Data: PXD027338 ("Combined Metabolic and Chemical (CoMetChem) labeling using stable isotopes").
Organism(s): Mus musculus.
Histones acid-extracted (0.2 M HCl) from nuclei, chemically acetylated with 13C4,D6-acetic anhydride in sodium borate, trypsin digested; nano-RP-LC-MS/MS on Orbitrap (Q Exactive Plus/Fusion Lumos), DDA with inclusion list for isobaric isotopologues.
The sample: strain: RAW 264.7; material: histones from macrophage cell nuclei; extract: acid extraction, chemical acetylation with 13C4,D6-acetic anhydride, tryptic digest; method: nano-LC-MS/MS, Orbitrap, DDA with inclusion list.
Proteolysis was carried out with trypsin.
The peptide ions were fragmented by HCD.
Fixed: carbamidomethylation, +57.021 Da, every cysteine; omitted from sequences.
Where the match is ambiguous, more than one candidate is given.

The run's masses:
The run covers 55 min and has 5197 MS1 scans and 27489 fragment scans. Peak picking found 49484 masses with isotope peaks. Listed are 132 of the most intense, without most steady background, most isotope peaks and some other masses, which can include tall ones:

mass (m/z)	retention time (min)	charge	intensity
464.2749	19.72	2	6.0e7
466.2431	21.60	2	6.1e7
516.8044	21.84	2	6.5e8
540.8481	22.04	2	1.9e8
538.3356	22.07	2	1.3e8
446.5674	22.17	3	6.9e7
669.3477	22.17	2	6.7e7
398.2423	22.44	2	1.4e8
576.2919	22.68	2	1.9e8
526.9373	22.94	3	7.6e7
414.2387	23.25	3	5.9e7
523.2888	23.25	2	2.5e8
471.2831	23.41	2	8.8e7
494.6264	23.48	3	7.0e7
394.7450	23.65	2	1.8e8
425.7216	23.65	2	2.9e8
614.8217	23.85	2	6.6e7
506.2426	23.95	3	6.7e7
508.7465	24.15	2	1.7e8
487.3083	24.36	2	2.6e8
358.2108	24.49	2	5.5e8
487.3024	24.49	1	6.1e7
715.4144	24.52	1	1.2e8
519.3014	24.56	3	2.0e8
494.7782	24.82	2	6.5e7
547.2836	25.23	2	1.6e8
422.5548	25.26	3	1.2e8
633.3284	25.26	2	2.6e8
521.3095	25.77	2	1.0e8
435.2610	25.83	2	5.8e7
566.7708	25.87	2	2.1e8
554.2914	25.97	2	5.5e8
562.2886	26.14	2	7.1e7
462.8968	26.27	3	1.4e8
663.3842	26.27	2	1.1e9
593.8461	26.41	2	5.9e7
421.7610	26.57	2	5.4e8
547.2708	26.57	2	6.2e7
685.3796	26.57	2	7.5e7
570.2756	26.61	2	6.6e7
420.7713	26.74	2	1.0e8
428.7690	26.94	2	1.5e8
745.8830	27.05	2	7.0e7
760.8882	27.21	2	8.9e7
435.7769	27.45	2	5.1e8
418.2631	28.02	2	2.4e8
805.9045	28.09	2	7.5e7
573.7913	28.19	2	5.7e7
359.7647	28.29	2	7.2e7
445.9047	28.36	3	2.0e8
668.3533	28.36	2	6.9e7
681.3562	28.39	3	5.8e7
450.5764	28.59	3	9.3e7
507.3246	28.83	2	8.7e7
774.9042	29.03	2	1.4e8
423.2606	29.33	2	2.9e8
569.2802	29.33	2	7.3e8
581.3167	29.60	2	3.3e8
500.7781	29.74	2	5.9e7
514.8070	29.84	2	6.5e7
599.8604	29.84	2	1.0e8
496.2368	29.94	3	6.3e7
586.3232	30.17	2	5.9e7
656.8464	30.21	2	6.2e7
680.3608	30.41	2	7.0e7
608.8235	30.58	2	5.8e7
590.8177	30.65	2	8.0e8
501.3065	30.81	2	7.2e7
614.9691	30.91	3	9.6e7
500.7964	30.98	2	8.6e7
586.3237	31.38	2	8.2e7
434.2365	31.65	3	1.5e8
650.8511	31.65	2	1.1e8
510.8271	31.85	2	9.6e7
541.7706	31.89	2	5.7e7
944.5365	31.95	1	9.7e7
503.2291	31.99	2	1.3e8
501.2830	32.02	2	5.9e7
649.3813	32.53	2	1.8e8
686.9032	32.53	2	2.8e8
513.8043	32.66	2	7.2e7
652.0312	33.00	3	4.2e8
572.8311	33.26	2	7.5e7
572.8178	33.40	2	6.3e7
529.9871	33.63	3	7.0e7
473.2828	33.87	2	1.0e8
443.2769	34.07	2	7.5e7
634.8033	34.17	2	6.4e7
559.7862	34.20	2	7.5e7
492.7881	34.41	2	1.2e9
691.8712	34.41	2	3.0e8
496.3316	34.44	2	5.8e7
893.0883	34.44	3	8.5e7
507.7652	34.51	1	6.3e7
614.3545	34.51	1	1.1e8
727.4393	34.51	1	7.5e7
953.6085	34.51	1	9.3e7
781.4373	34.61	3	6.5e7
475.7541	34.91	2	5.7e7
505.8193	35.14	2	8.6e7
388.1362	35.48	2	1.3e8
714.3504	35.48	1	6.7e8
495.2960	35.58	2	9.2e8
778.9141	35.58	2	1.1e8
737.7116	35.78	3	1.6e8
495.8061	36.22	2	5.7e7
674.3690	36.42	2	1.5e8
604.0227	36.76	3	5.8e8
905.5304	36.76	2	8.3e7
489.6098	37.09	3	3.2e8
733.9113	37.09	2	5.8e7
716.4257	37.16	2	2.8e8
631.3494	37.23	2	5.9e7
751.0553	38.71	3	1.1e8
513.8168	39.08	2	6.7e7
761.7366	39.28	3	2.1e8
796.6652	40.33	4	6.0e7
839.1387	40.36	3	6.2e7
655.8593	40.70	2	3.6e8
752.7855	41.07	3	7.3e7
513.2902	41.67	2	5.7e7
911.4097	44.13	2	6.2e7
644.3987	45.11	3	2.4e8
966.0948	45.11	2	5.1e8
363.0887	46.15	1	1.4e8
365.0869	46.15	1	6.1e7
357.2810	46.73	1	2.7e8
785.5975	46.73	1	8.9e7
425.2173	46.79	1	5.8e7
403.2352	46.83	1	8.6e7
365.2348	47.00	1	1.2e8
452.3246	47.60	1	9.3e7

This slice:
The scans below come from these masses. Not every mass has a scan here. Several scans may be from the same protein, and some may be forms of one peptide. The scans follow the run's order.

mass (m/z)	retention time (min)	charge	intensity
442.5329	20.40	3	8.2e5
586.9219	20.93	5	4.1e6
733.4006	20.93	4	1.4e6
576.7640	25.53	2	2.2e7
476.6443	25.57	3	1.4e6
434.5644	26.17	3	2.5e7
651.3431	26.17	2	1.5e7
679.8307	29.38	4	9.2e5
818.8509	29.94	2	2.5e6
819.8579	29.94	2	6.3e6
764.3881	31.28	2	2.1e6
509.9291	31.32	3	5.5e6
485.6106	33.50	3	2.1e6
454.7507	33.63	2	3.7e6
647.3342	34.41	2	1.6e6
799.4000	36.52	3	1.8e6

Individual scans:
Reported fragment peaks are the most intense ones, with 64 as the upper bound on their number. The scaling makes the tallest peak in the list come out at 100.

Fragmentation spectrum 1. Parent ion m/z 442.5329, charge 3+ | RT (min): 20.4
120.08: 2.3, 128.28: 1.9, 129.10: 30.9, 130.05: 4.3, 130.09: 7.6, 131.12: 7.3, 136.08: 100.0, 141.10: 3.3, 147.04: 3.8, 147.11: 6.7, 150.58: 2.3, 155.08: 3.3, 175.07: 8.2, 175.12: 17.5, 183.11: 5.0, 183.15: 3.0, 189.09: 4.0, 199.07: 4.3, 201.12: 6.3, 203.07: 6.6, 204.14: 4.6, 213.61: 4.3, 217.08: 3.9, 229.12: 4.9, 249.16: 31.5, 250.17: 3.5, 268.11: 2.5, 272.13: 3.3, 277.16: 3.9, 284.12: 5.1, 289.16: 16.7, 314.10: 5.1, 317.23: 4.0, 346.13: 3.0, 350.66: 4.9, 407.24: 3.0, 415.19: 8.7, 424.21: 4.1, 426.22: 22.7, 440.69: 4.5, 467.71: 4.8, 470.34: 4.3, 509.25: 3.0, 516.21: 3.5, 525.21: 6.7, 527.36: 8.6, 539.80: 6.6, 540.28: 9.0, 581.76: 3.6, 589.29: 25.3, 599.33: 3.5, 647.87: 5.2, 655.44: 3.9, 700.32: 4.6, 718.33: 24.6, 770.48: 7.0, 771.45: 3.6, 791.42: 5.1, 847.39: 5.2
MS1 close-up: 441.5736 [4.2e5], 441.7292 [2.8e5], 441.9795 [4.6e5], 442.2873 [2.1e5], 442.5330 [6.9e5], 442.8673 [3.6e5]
Candidate: YLDSEEYHNR
Estimated probability: 0.99
From: Small ribosomal subunit protein mS40 (Mrps18b, Q99N84)
Annotated peaks: 136.08 immonium Y, 249.16 a2, 589.29 y4, 718.33 y5, 426.22 y3, 175.12 y1, 289.16 y2, 415.19 y6-18(2+), 175.07 int. DS-28, 525.21 y8(2+), 203.07 int. DS, 201.12 int. LD-28, 847.39 y6, 350.66 y5-18(2+), 229.12 int. LD, 467.71 y7(2+), 700.32 y5-18, 213.61 y3(2+), 199.07 int. SE-18, 189.09 int. SE-28, 277.16 b2, 217.08 int. SE, 581.76 y9(2+), 516.21 y8-18(2+), 272.13 y2-17

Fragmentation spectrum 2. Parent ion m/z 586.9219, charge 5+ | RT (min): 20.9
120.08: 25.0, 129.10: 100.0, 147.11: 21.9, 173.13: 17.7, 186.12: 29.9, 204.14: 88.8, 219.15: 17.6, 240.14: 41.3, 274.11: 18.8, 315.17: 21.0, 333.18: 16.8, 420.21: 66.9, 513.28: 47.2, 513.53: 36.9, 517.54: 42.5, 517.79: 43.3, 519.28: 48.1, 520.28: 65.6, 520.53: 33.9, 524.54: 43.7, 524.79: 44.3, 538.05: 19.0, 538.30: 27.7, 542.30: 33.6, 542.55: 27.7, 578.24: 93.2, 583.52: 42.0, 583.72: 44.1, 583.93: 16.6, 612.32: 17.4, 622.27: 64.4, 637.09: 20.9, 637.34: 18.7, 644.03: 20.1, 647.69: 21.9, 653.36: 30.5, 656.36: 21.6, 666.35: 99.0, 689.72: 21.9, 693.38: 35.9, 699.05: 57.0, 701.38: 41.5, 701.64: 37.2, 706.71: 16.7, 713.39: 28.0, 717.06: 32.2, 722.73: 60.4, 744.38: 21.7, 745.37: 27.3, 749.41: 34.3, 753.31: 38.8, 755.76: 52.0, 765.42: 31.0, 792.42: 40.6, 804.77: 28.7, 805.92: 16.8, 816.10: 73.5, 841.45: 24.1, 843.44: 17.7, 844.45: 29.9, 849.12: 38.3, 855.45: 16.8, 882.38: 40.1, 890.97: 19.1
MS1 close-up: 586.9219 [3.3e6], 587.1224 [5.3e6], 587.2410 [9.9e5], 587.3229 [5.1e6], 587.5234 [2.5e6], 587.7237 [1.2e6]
Candidate: KGTVVAEKDRPHEGTRPVHAVFVSEGK
Estimated probability: 0.99
From: Coronin-1A (Coro1a, O89053)
Annotated peaks: 129.10 y1-18, 666.35 y6, 204.14 y2, 816.10 y22(3+), 420.21 y4, 722.73 b20(3+), 699.05 b19(3+), 755.76 b21(3+), 519.28 y5, 583.72 parent-17(5+)+i, 583.52 parent-17(5+), 792.42 y21(3+), 849.12 y23(3+), 749.41 y20(3+), 765.42 y7, 653.36 b18(3+), 186.12 b2, 804.77 b22(3+), 538.30 y15(3+), 120.08 immonium F, 147.11 y1, 744.38 b14-17(2+), 315.17 y3-18, 333.18 y3, 706.71 y19(3+), 583.93 parent-17(5+)+2i

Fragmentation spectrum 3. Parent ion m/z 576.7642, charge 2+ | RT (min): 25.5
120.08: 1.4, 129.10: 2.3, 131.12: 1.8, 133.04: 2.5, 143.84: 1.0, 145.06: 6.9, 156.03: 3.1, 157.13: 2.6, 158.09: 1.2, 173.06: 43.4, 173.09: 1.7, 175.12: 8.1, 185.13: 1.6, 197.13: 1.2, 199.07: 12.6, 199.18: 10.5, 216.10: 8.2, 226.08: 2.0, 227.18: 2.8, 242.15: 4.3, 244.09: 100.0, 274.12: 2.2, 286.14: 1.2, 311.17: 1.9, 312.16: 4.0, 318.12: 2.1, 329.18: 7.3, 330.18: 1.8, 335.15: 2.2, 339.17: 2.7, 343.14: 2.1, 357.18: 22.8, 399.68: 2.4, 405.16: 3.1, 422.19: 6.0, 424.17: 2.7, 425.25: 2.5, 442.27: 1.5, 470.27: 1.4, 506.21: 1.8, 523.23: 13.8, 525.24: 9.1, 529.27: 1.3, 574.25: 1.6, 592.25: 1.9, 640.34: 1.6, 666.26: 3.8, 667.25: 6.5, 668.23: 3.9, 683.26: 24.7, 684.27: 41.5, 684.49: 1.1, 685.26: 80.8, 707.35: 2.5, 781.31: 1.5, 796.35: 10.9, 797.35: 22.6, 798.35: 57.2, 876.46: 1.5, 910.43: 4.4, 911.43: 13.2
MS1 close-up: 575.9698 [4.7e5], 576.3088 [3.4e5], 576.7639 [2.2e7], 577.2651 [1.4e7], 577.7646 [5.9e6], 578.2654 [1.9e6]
Candidate: DGALICTSCR
Estimated probability: 0.99
From: Coronin-1A (Coro1a, O89053)
Annotated peaks: 244.09 b3, 173.06 b2, 683.26 y5, 357.18 b4, 523.23 y4, 796.35 y6, 199.18 int. LI-28, 216.10 a3, 175.12 y1, 329.18 a4, 145.06 a2, 422.19 y3, 242.15 int. GAL, 405.16 y3-17, 227.18 int. LI, 157.13 int. AL-28, 133.04 immonium C(cam), 335.15 y2, 274.12 int. IC, 318.12 y2-17, 226.08 b3-18, 185.13 int. AL, 158.09 y1-17

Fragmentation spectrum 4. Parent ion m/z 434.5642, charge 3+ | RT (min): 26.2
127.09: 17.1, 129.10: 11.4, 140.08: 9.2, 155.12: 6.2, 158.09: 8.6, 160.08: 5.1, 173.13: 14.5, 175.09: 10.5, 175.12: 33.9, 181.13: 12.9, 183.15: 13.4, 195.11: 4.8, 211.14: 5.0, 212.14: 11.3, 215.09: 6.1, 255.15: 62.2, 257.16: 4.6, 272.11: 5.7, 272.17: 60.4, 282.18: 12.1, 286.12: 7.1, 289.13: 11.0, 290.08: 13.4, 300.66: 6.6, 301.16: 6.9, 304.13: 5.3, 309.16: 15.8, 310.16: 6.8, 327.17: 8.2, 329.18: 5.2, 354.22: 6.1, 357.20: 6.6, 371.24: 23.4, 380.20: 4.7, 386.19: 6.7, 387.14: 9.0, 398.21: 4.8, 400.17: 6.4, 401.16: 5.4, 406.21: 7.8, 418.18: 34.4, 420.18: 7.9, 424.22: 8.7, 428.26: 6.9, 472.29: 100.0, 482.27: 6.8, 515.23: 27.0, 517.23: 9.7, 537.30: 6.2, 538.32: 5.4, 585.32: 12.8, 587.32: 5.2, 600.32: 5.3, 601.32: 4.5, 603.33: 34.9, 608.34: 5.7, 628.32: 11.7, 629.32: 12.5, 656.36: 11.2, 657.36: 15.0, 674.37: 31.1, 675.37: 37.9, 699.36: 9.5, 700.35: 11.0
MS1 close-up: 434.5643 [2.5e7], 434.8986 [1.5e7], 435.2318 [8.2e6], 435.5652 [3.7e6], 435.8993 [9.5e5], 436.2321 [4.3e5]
Candidate: KCEPIAMTVPR
Estimated probability: 0.99
From: Coronin-1A (Coro1a, O89053)
Annotated peaks: 472.29 y4, 255.15 y2-17, 272.17 y2, 603.33 y5, 418.18 b3, 175.12 y1, 674.37 y6, 515.23 b4, 371.24 y3, 183.15 int. PI-28, 290.08 int. CE, 585.32 y5-18, 282.18 int. PIA, 628.32 b5, 656.36 y6-18, 289.13 b2, 699.36 b6, 387.14 int. CEP, 158.09 y1-17, 286.12 int. AMT-18, 400.17 b3-18, 354.22 y3-17, 272.11 b2-17, 304.13 int. AMT, 600.32 a5, 211.14 int. PI

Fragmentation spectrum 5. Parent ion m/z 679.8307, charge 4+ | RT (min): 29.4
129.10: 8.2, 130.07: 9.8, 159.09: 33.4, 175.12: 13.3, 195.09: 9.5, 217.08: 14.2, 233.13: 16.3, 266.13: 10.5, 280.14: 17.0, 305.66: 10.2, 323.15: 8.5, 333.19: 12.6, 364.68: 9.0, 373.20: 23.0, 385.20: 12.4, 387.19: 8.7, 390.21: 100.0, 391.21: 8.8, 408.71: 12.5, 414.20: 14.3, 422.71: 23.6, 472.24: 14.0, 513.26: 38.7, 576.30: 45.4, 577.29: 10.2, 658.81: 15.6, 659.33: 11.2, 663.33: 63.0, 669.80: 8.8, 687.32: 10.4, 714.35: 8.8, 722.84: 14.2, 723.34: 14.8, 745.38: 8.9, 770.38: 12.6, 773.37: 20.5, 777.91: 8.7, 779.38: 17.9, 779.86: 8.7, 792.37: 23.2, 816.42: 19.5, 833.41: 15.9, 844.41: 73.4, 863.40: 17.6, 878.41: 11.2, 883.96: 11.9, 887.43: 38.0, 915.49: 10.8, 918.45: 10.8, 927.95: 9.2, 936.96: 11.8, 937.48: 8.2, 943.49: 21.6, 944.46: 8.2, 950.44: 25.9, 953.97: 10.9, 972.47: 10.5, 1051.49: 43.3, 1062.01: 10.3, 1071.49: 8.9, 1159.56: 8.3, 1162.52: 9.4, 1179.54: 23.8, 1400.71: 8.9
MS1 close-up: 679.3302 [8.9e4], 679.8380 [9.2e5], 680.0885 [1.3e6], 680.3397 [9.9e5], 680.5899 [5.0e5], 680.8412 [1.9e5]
Candidate: NNRQPYAVSELAGHQTSAESWGTGR
Estimated probability: 0.99
From: Large ribosomal subunit protein uL4 (Rpl4, Q9D8E6)
Annotated peaks: 390.21 y4, 844.41 b7, 663.33 y6, 576.30 y5, 1051.49 y10, 513.26 b4, 887.43 y17(2+), 159.09 immonium W, 950.44 y9, 1179.54 y11, 422.71 b7(2+), 792.37 y7, 943.49 b8, 773.37 b6, 816.42 a7, 779.38 y15(2+), 863.40 y8, 280.14 y5-17(2+), 833.41 b15(2+), 658.81 y12(2+), 723.34 y14(2+)+i, 414.20 b7-17(2+), 722.84 y14(2+), 217.08 int. SE, 472.24 b8(2+), 175.12 y1, 333.19 y3, 770.38 y15-18(2+), 385.20 b3, 883.96 b16(2+), 936.96 y18(2+), 878.41 y17-18(2+), 953.97 b18-18(2+), 918.45 b17-18(2+), 915.49 a8, 266.13 int. HQ, 972.47 y19(2+), 687.32 y13(2+), 1062.01 b20-18(2+), 305.66 b5(2+), 195.09 int. GH, 1162.52 y11-17, 927.95 y18-18(2+), 745.38 a6, 1400.71 b13, 714.35 b20(3+), 387.19 b6(2+), 1159.56 b10

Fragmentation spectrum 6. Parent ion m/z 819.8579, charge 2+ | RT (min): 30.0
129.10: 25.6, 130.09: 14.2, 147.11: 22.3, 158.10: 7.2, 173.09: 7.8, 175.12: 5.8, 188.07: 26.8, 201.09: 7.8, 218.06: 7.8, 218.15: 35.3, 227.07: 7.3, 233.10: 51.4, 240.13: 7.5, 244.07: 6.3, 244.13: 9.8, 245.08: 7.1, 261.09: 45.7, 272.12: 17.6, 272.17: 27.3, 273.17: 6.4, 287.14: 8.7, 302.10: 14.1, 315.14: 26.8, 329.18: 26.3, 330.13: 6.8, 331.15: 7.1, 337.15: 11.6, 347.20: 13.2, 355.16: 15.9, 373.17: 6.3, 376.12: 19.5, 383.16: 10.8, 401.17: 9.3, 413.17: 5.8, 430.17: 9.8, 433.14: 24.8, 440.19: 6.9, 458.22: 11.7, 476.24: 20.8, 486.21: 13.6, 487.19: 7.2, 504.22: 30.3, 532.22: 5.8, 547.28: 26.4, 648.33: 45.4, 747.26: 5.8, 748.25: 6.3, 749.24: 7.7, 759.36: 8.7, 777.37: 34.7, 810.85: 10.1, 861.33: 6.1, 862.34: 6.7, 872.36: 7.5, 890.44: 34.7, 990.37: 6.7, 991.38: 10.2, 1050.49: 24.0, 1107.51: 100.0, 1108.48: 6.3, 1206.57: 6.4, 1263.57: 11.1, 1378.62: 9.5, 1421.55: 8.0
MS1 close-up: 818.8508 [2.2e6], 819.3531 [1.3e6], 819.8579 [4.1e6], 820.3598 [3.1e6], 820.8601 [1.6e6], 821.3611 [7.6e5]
Candidate: MEDGVGCLETAEEAK
Estimated probability: 0.99
From: Myosin-9 (Myh9, Q8VDD5)
Annotated peaks: 1107.51 y10, 233.10 a2, 261.09 b2, 648.33 y6, 218.15 y2, 777.37 y7, 890.44 y8, 504.22 a5, 547.28 y5, 329.18 y3-18, 129.10 y1-18, 433.14 b4, 1050.49 y9, 147.11 y1, 476.24 y4, 376.12 b3, 130.09 y1-17, 347.20 y3, 458.22 y4-18, 1263.57 y12, 991.38 b9, 810.85 parent-18(2+), 1378.62 y13, 401.17 int. EDGV, 759.36 y7-18, 1421.55 b13, 218.06 int. GC, 201.09 int. AE, 173.09 int. TA, 227.07 int. ED-18, 245.08 int. ED, 331.15 int. GCL, 862.34 b8, 1206.57 y11, 532.22 b5

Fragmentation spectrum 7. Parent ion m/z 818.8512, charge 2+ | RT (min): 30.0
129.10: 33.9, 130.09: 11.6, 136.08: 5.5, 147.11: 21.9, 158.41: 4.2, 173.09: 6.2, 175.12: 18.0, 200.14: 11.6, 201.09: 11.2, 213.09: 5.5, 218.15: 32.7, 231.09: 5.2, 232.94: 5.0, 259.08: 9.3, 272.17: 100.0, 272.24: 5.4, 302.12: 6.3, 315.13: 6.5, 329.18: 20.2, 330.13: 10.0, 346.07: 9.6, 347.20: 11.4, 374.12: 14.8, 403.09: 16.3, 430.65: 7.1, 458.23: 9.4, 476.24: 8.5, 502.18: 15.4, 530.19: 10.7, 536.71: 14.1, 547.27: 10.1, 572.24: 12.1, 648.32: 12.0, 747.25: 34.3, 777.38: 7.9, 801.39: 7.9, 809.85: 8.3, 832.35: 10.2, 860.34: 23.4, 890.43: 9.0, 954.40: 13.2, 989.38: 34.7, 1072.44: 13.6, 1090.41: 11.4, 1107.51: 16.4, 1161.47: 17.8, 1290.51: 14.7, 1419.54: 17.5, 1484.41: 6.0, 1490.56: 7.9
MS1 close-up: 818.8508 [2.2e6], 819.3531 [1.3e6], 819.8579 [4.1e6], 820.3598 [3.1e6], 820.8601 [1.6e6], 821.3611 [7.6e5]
Relative to scan 6, the neutral mass is about 2.01 Da lighter. The peaks in common include that scan's y1, y2, y3, y4, y5, y6, y7 and y10. Moved by the same mass: scan 6's b8 to 860.34, b9 to 989.38, b13 to 1419.54.
Candidate: M(ox)E(-h2o)DGVGCLETAEEAK
Estimated probability: 0.70
Alternatives: M(ox)ED(-h2o)GVGCLETAEEAK (0.15)
Too few site-determining ions to place the modification firmly.
From: Myosin-9 (Myh9, Q8VDD5)
Annotated peaks, taking the likeliest candidate: 989.38 b9, 747.25 b7, 129.10 y1-18, 218.15 y2, 860.34 b8, 147.11 y1, 329.18 y3-18, 1161.47 b11, 1419.54 b13, 1107.51 y10, 1290.51 b12, 1072.44 b10-18, 648.32 y6, 200.14 y2-18, 130.09 y1-17, 1090.41 b10, 347.20 y3, 201.09 int. AE, 530.19 b5, 547.27 y5, 330.13 int. AEE, 458.23 y4-18, 476.24 y4, 809.85 parent-18(2+), 1490.56 b14, 777.38 y7, 173.09 int. TA, 231.09 a2

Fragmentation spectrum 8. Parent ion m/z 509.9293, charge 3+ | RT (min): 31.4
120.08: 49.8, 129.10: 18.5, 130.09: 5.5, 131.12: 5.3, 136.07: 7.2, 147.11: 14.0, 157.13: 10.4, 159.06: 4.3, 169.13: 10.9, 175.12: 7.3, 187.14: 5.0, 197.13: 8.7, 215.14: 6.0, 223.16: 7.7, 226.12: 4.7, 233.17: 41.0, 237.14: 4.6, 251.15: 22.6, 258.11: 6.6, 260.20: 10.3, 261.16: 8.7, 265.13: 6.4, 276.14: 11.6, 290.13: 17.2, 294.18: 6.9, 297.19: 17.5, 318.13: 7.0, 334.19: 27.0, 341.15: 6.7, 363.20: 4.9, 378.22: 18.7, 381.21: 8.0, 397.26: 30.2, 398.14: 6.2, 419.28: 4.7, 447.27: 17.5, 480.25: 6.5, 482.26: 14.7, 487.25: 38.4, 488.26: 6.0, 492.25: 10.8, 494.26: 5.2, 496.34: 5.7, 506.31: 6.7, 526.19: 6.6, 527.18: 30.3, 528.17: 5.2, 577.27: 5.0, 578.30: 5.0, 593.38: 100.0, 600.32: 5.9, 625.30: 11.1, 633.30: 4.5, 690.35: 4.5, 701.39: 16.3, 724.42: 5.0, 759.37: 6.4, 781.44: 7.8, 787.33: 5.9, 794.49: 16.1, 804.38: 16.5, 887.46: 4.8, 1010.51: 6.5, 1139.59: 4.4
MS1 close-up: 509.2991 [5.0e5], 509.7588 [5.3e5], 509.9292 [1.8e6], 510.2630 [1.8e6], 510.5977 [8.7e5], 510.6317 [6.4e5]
Candidate: LFQEDNGMPVHLK
Estimated probability: 0.99
From: Cytochrome c oxidase subunit 7A2, mitochondrial (Cox7a2, P48771)
Annotated peaks: 593.38 y5, 120.08 immonium F, 233.17 a2, 397.26 y3, 334.19 int. PVH, 129.10 y1-18, 297.19 y5(2+), 447.27 int. PVHL, 147.11 y1, 625.30 y11-18(2+), 260.20 y2, 261.16 b2, 781.44 y7, 1010.51 y9, 787.33 b7-17, 130.09 y1-17, 724.42 y6, 633.30 b5

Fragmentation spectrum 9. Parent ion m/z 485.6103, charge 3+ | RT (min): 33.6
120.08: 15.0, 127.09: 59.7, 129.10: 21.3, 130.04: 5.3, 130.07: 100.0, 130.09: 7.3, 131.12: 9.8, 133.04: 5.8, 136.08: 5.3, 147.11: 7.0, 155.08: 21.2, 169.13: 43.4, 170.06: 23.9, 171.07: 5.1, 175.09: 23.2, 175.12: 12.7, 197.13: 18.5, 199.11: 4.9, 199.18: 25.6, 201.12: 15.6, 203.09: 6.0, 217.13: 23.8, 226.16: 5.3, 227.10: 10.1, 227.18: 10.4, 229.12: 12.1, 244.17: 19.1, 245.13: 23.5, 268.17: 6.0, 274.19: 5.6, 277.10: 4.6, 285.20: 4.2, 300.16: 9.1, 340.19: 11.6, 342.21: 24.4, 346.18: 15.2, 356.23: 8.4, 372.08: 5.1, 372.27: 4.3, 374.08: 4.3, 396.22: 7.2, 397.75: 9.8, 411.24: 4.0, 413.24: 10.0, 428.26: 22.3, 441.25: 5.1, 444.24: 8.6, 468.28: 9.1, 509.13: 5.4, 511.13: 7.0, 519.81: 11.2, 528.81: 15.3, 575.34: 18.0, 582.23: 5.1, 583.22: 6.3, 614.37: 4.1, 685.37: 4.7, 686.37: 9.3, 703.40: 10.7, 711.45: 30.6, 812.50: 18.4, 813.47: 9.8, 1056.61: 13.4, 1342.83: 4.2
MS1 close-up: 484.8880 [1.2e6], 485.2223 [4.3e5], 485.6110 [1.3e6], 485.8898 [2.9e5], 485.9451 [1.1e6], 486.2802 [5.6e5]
Candidate: AMPVPFTPELKPK
Estimated probability: 0.99
From: High mobility group nucleosome-binding domain-containing protein 5 (Hmgn5, Q9JL35)
Annotated peaks: 711.45 y6, 175.09 a2, 129.10 y1-18, 244.17 y2, 812.50 y7, 528.81 y9(2+), 346.18 int. PFT, 120.08 immonium F, 1056.61 y9, 340.19 int. PEL, 519.81 y9-18(2+), 397.75 y7-18(2+), 356.23 y6(2+), 130.09 y1-17, 147.11 y1, 203.09 b2, 372.27 y3

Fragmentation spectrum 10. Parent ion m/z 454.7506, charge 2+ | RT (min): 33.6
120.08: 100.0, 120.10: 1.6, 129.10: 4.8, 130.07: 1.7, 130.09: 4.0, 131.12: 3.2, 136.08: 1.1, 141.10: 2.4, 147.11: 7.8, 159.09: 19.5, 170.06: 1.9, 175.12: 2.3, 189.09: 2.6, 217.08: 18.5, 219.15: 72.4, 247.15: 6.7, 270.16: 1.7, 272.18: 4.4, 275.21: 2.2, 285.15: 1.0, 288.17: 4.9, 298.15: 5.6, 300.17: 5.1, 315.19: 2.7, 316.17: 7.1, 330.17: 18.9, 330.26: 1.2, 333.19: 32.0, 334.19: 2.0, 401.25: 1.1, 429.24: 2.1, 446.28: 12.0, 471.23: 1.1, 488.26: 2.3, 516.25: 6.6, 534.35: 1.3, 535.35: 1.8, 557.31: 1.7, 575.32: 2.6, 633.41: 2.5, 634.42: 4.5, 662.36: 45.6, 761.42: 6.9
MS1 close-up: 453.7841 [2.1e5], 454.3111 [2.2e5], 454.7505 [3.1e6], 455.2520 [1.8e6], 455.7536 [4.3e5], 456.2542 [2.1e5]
Candidate: FVSELWK
Estimated probability: 0.99
From: Myosin-9 (Myh9, Q8VDD5)
Annotated peaks: 120.08 immonium F, 219.15 a2, 662.36 y5, 333.19 y2, 159.09 immonium W, 330.17 int. SEL, 217.08 int. SE, 446.28 y3, 147.11 y1, 316.17 b3-18, 761.42 y6, 247.15 b2, 516.25 int. SELW, 300.17 int. LW, 129.10 y1-18, 272.18 int. LW-28, 130.09 y1-17, 315.19 y2-18, 189.09 int. SE-28, 575.32 y4, 429.24 int. VSEL, 557.31 y4-18

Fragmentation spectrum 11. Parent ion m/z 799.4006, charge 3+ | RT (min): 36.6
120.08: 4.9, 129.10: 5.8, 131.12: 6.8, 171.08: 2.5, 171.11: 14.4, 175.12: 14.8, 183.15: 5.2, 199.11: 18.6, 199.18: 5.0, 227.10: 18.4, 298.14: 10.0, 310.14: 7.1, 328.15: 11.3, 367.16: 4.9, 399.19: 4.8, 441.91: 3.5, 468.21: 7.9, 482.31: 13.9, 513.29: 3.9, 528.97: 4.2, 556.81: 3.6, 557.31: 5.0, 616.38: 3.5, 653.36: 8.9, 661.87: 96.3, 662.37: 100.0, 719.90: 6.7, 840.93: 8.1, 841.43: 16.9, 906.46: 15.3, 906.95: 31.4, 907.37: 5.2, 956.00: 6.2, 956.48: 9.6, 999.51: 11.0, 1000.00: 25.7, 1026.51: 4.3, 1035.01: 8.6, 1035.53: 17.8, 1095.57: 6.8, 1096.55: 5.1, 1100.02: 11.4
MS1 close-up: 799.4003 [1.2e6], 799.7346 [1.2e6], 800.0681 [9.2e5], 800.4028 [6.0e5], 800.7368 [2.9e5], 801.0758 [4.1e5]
Candidate: TPEASVMNEDPISNLCRPPLR
Estimated probability: 0.99
From: Torsin-1A-interacting protein 1 (Tor1aip1, Q921T2)
Annotated peaks: 662.37 y11(2+)+i, 661.87 y11(2+), 199.11 b2, 227.10 int. PE, 1035.53 y18(2+)+i, 906.46 y15(2+), 175.12 y1, 171.11 a2, 482.31 y4, 328.15 b3, 999.51 y17(2+), 298.14 int. PEA, 653.36 y11-17(2+), 1035.01 y18(2+), 840.93 y14(2+), 468.21 b5-18, 310.14 b3-18, 1095.57 y9-17, 557.31 y9(2+)+i, 399.19 b4, 1026.51 y18-17(2+), 513.29 y8(2+), 556.81 y9(2+)

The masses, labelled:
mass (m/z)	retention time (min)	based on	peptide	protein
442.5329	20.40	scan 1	YLDSEEYHNR	Mrps18b
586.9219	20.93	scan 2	KGTVVAEKDRPHEGTRPVHAVFVSEGK	Coro1a
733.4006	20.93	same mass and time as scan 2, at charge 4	KGTVVAEKDRPHEGTRPVHAVFVSEGK	Coro1a
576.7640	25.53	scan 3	DGALICTSCR	Coro1a
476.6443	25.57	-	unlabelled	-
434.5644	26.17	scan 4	KCEPIAMTVPR	Coro1a
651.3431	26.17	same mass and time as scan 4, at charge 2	KCEPIAMTVPR	Coro1a
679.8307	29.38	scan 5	NNRQPYAVSELAGHQTSAESWGTGR	Rpl4
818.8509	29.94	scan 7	M(ox)E(-h2o)DGVGCLETAEEAK (site uncertain)	Myh9
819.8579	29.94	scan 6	MEDGVGCLETAEEAK	Myh9
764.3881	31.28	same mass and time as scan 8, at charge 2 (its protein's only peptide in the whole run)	LFQEDNGMPVHLK	Cox7a2 (rests on one peptide)
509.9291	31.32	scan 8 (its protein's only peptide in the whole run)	LFQEDNGMPVHLK	Cox7a2 (rests on one peptide)
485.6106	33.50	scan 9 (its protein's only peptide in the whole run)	AMPVPFTPELKPK	Hmgn5 (rests on one peptide)
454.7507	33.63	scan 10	FVSELWK	Myh9
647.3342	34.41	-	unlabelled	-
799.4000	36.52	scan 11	TPEASVMNEDPISNLCRPPLR	Tor1aip1

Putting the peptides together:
- Scans 2, 3 and 4: 3 peptides of Coronin-1A (Coro1a, O89053). These scans cover residues 187-196, 207-233 and 344-354 of its 461 residues.
- Scans 6, 7 and 10: 2 peptides of Myosin-9 (Myh9, Q8VDD5). These scans cover residues 607-613 and 1373-1387 of its 1960 residues.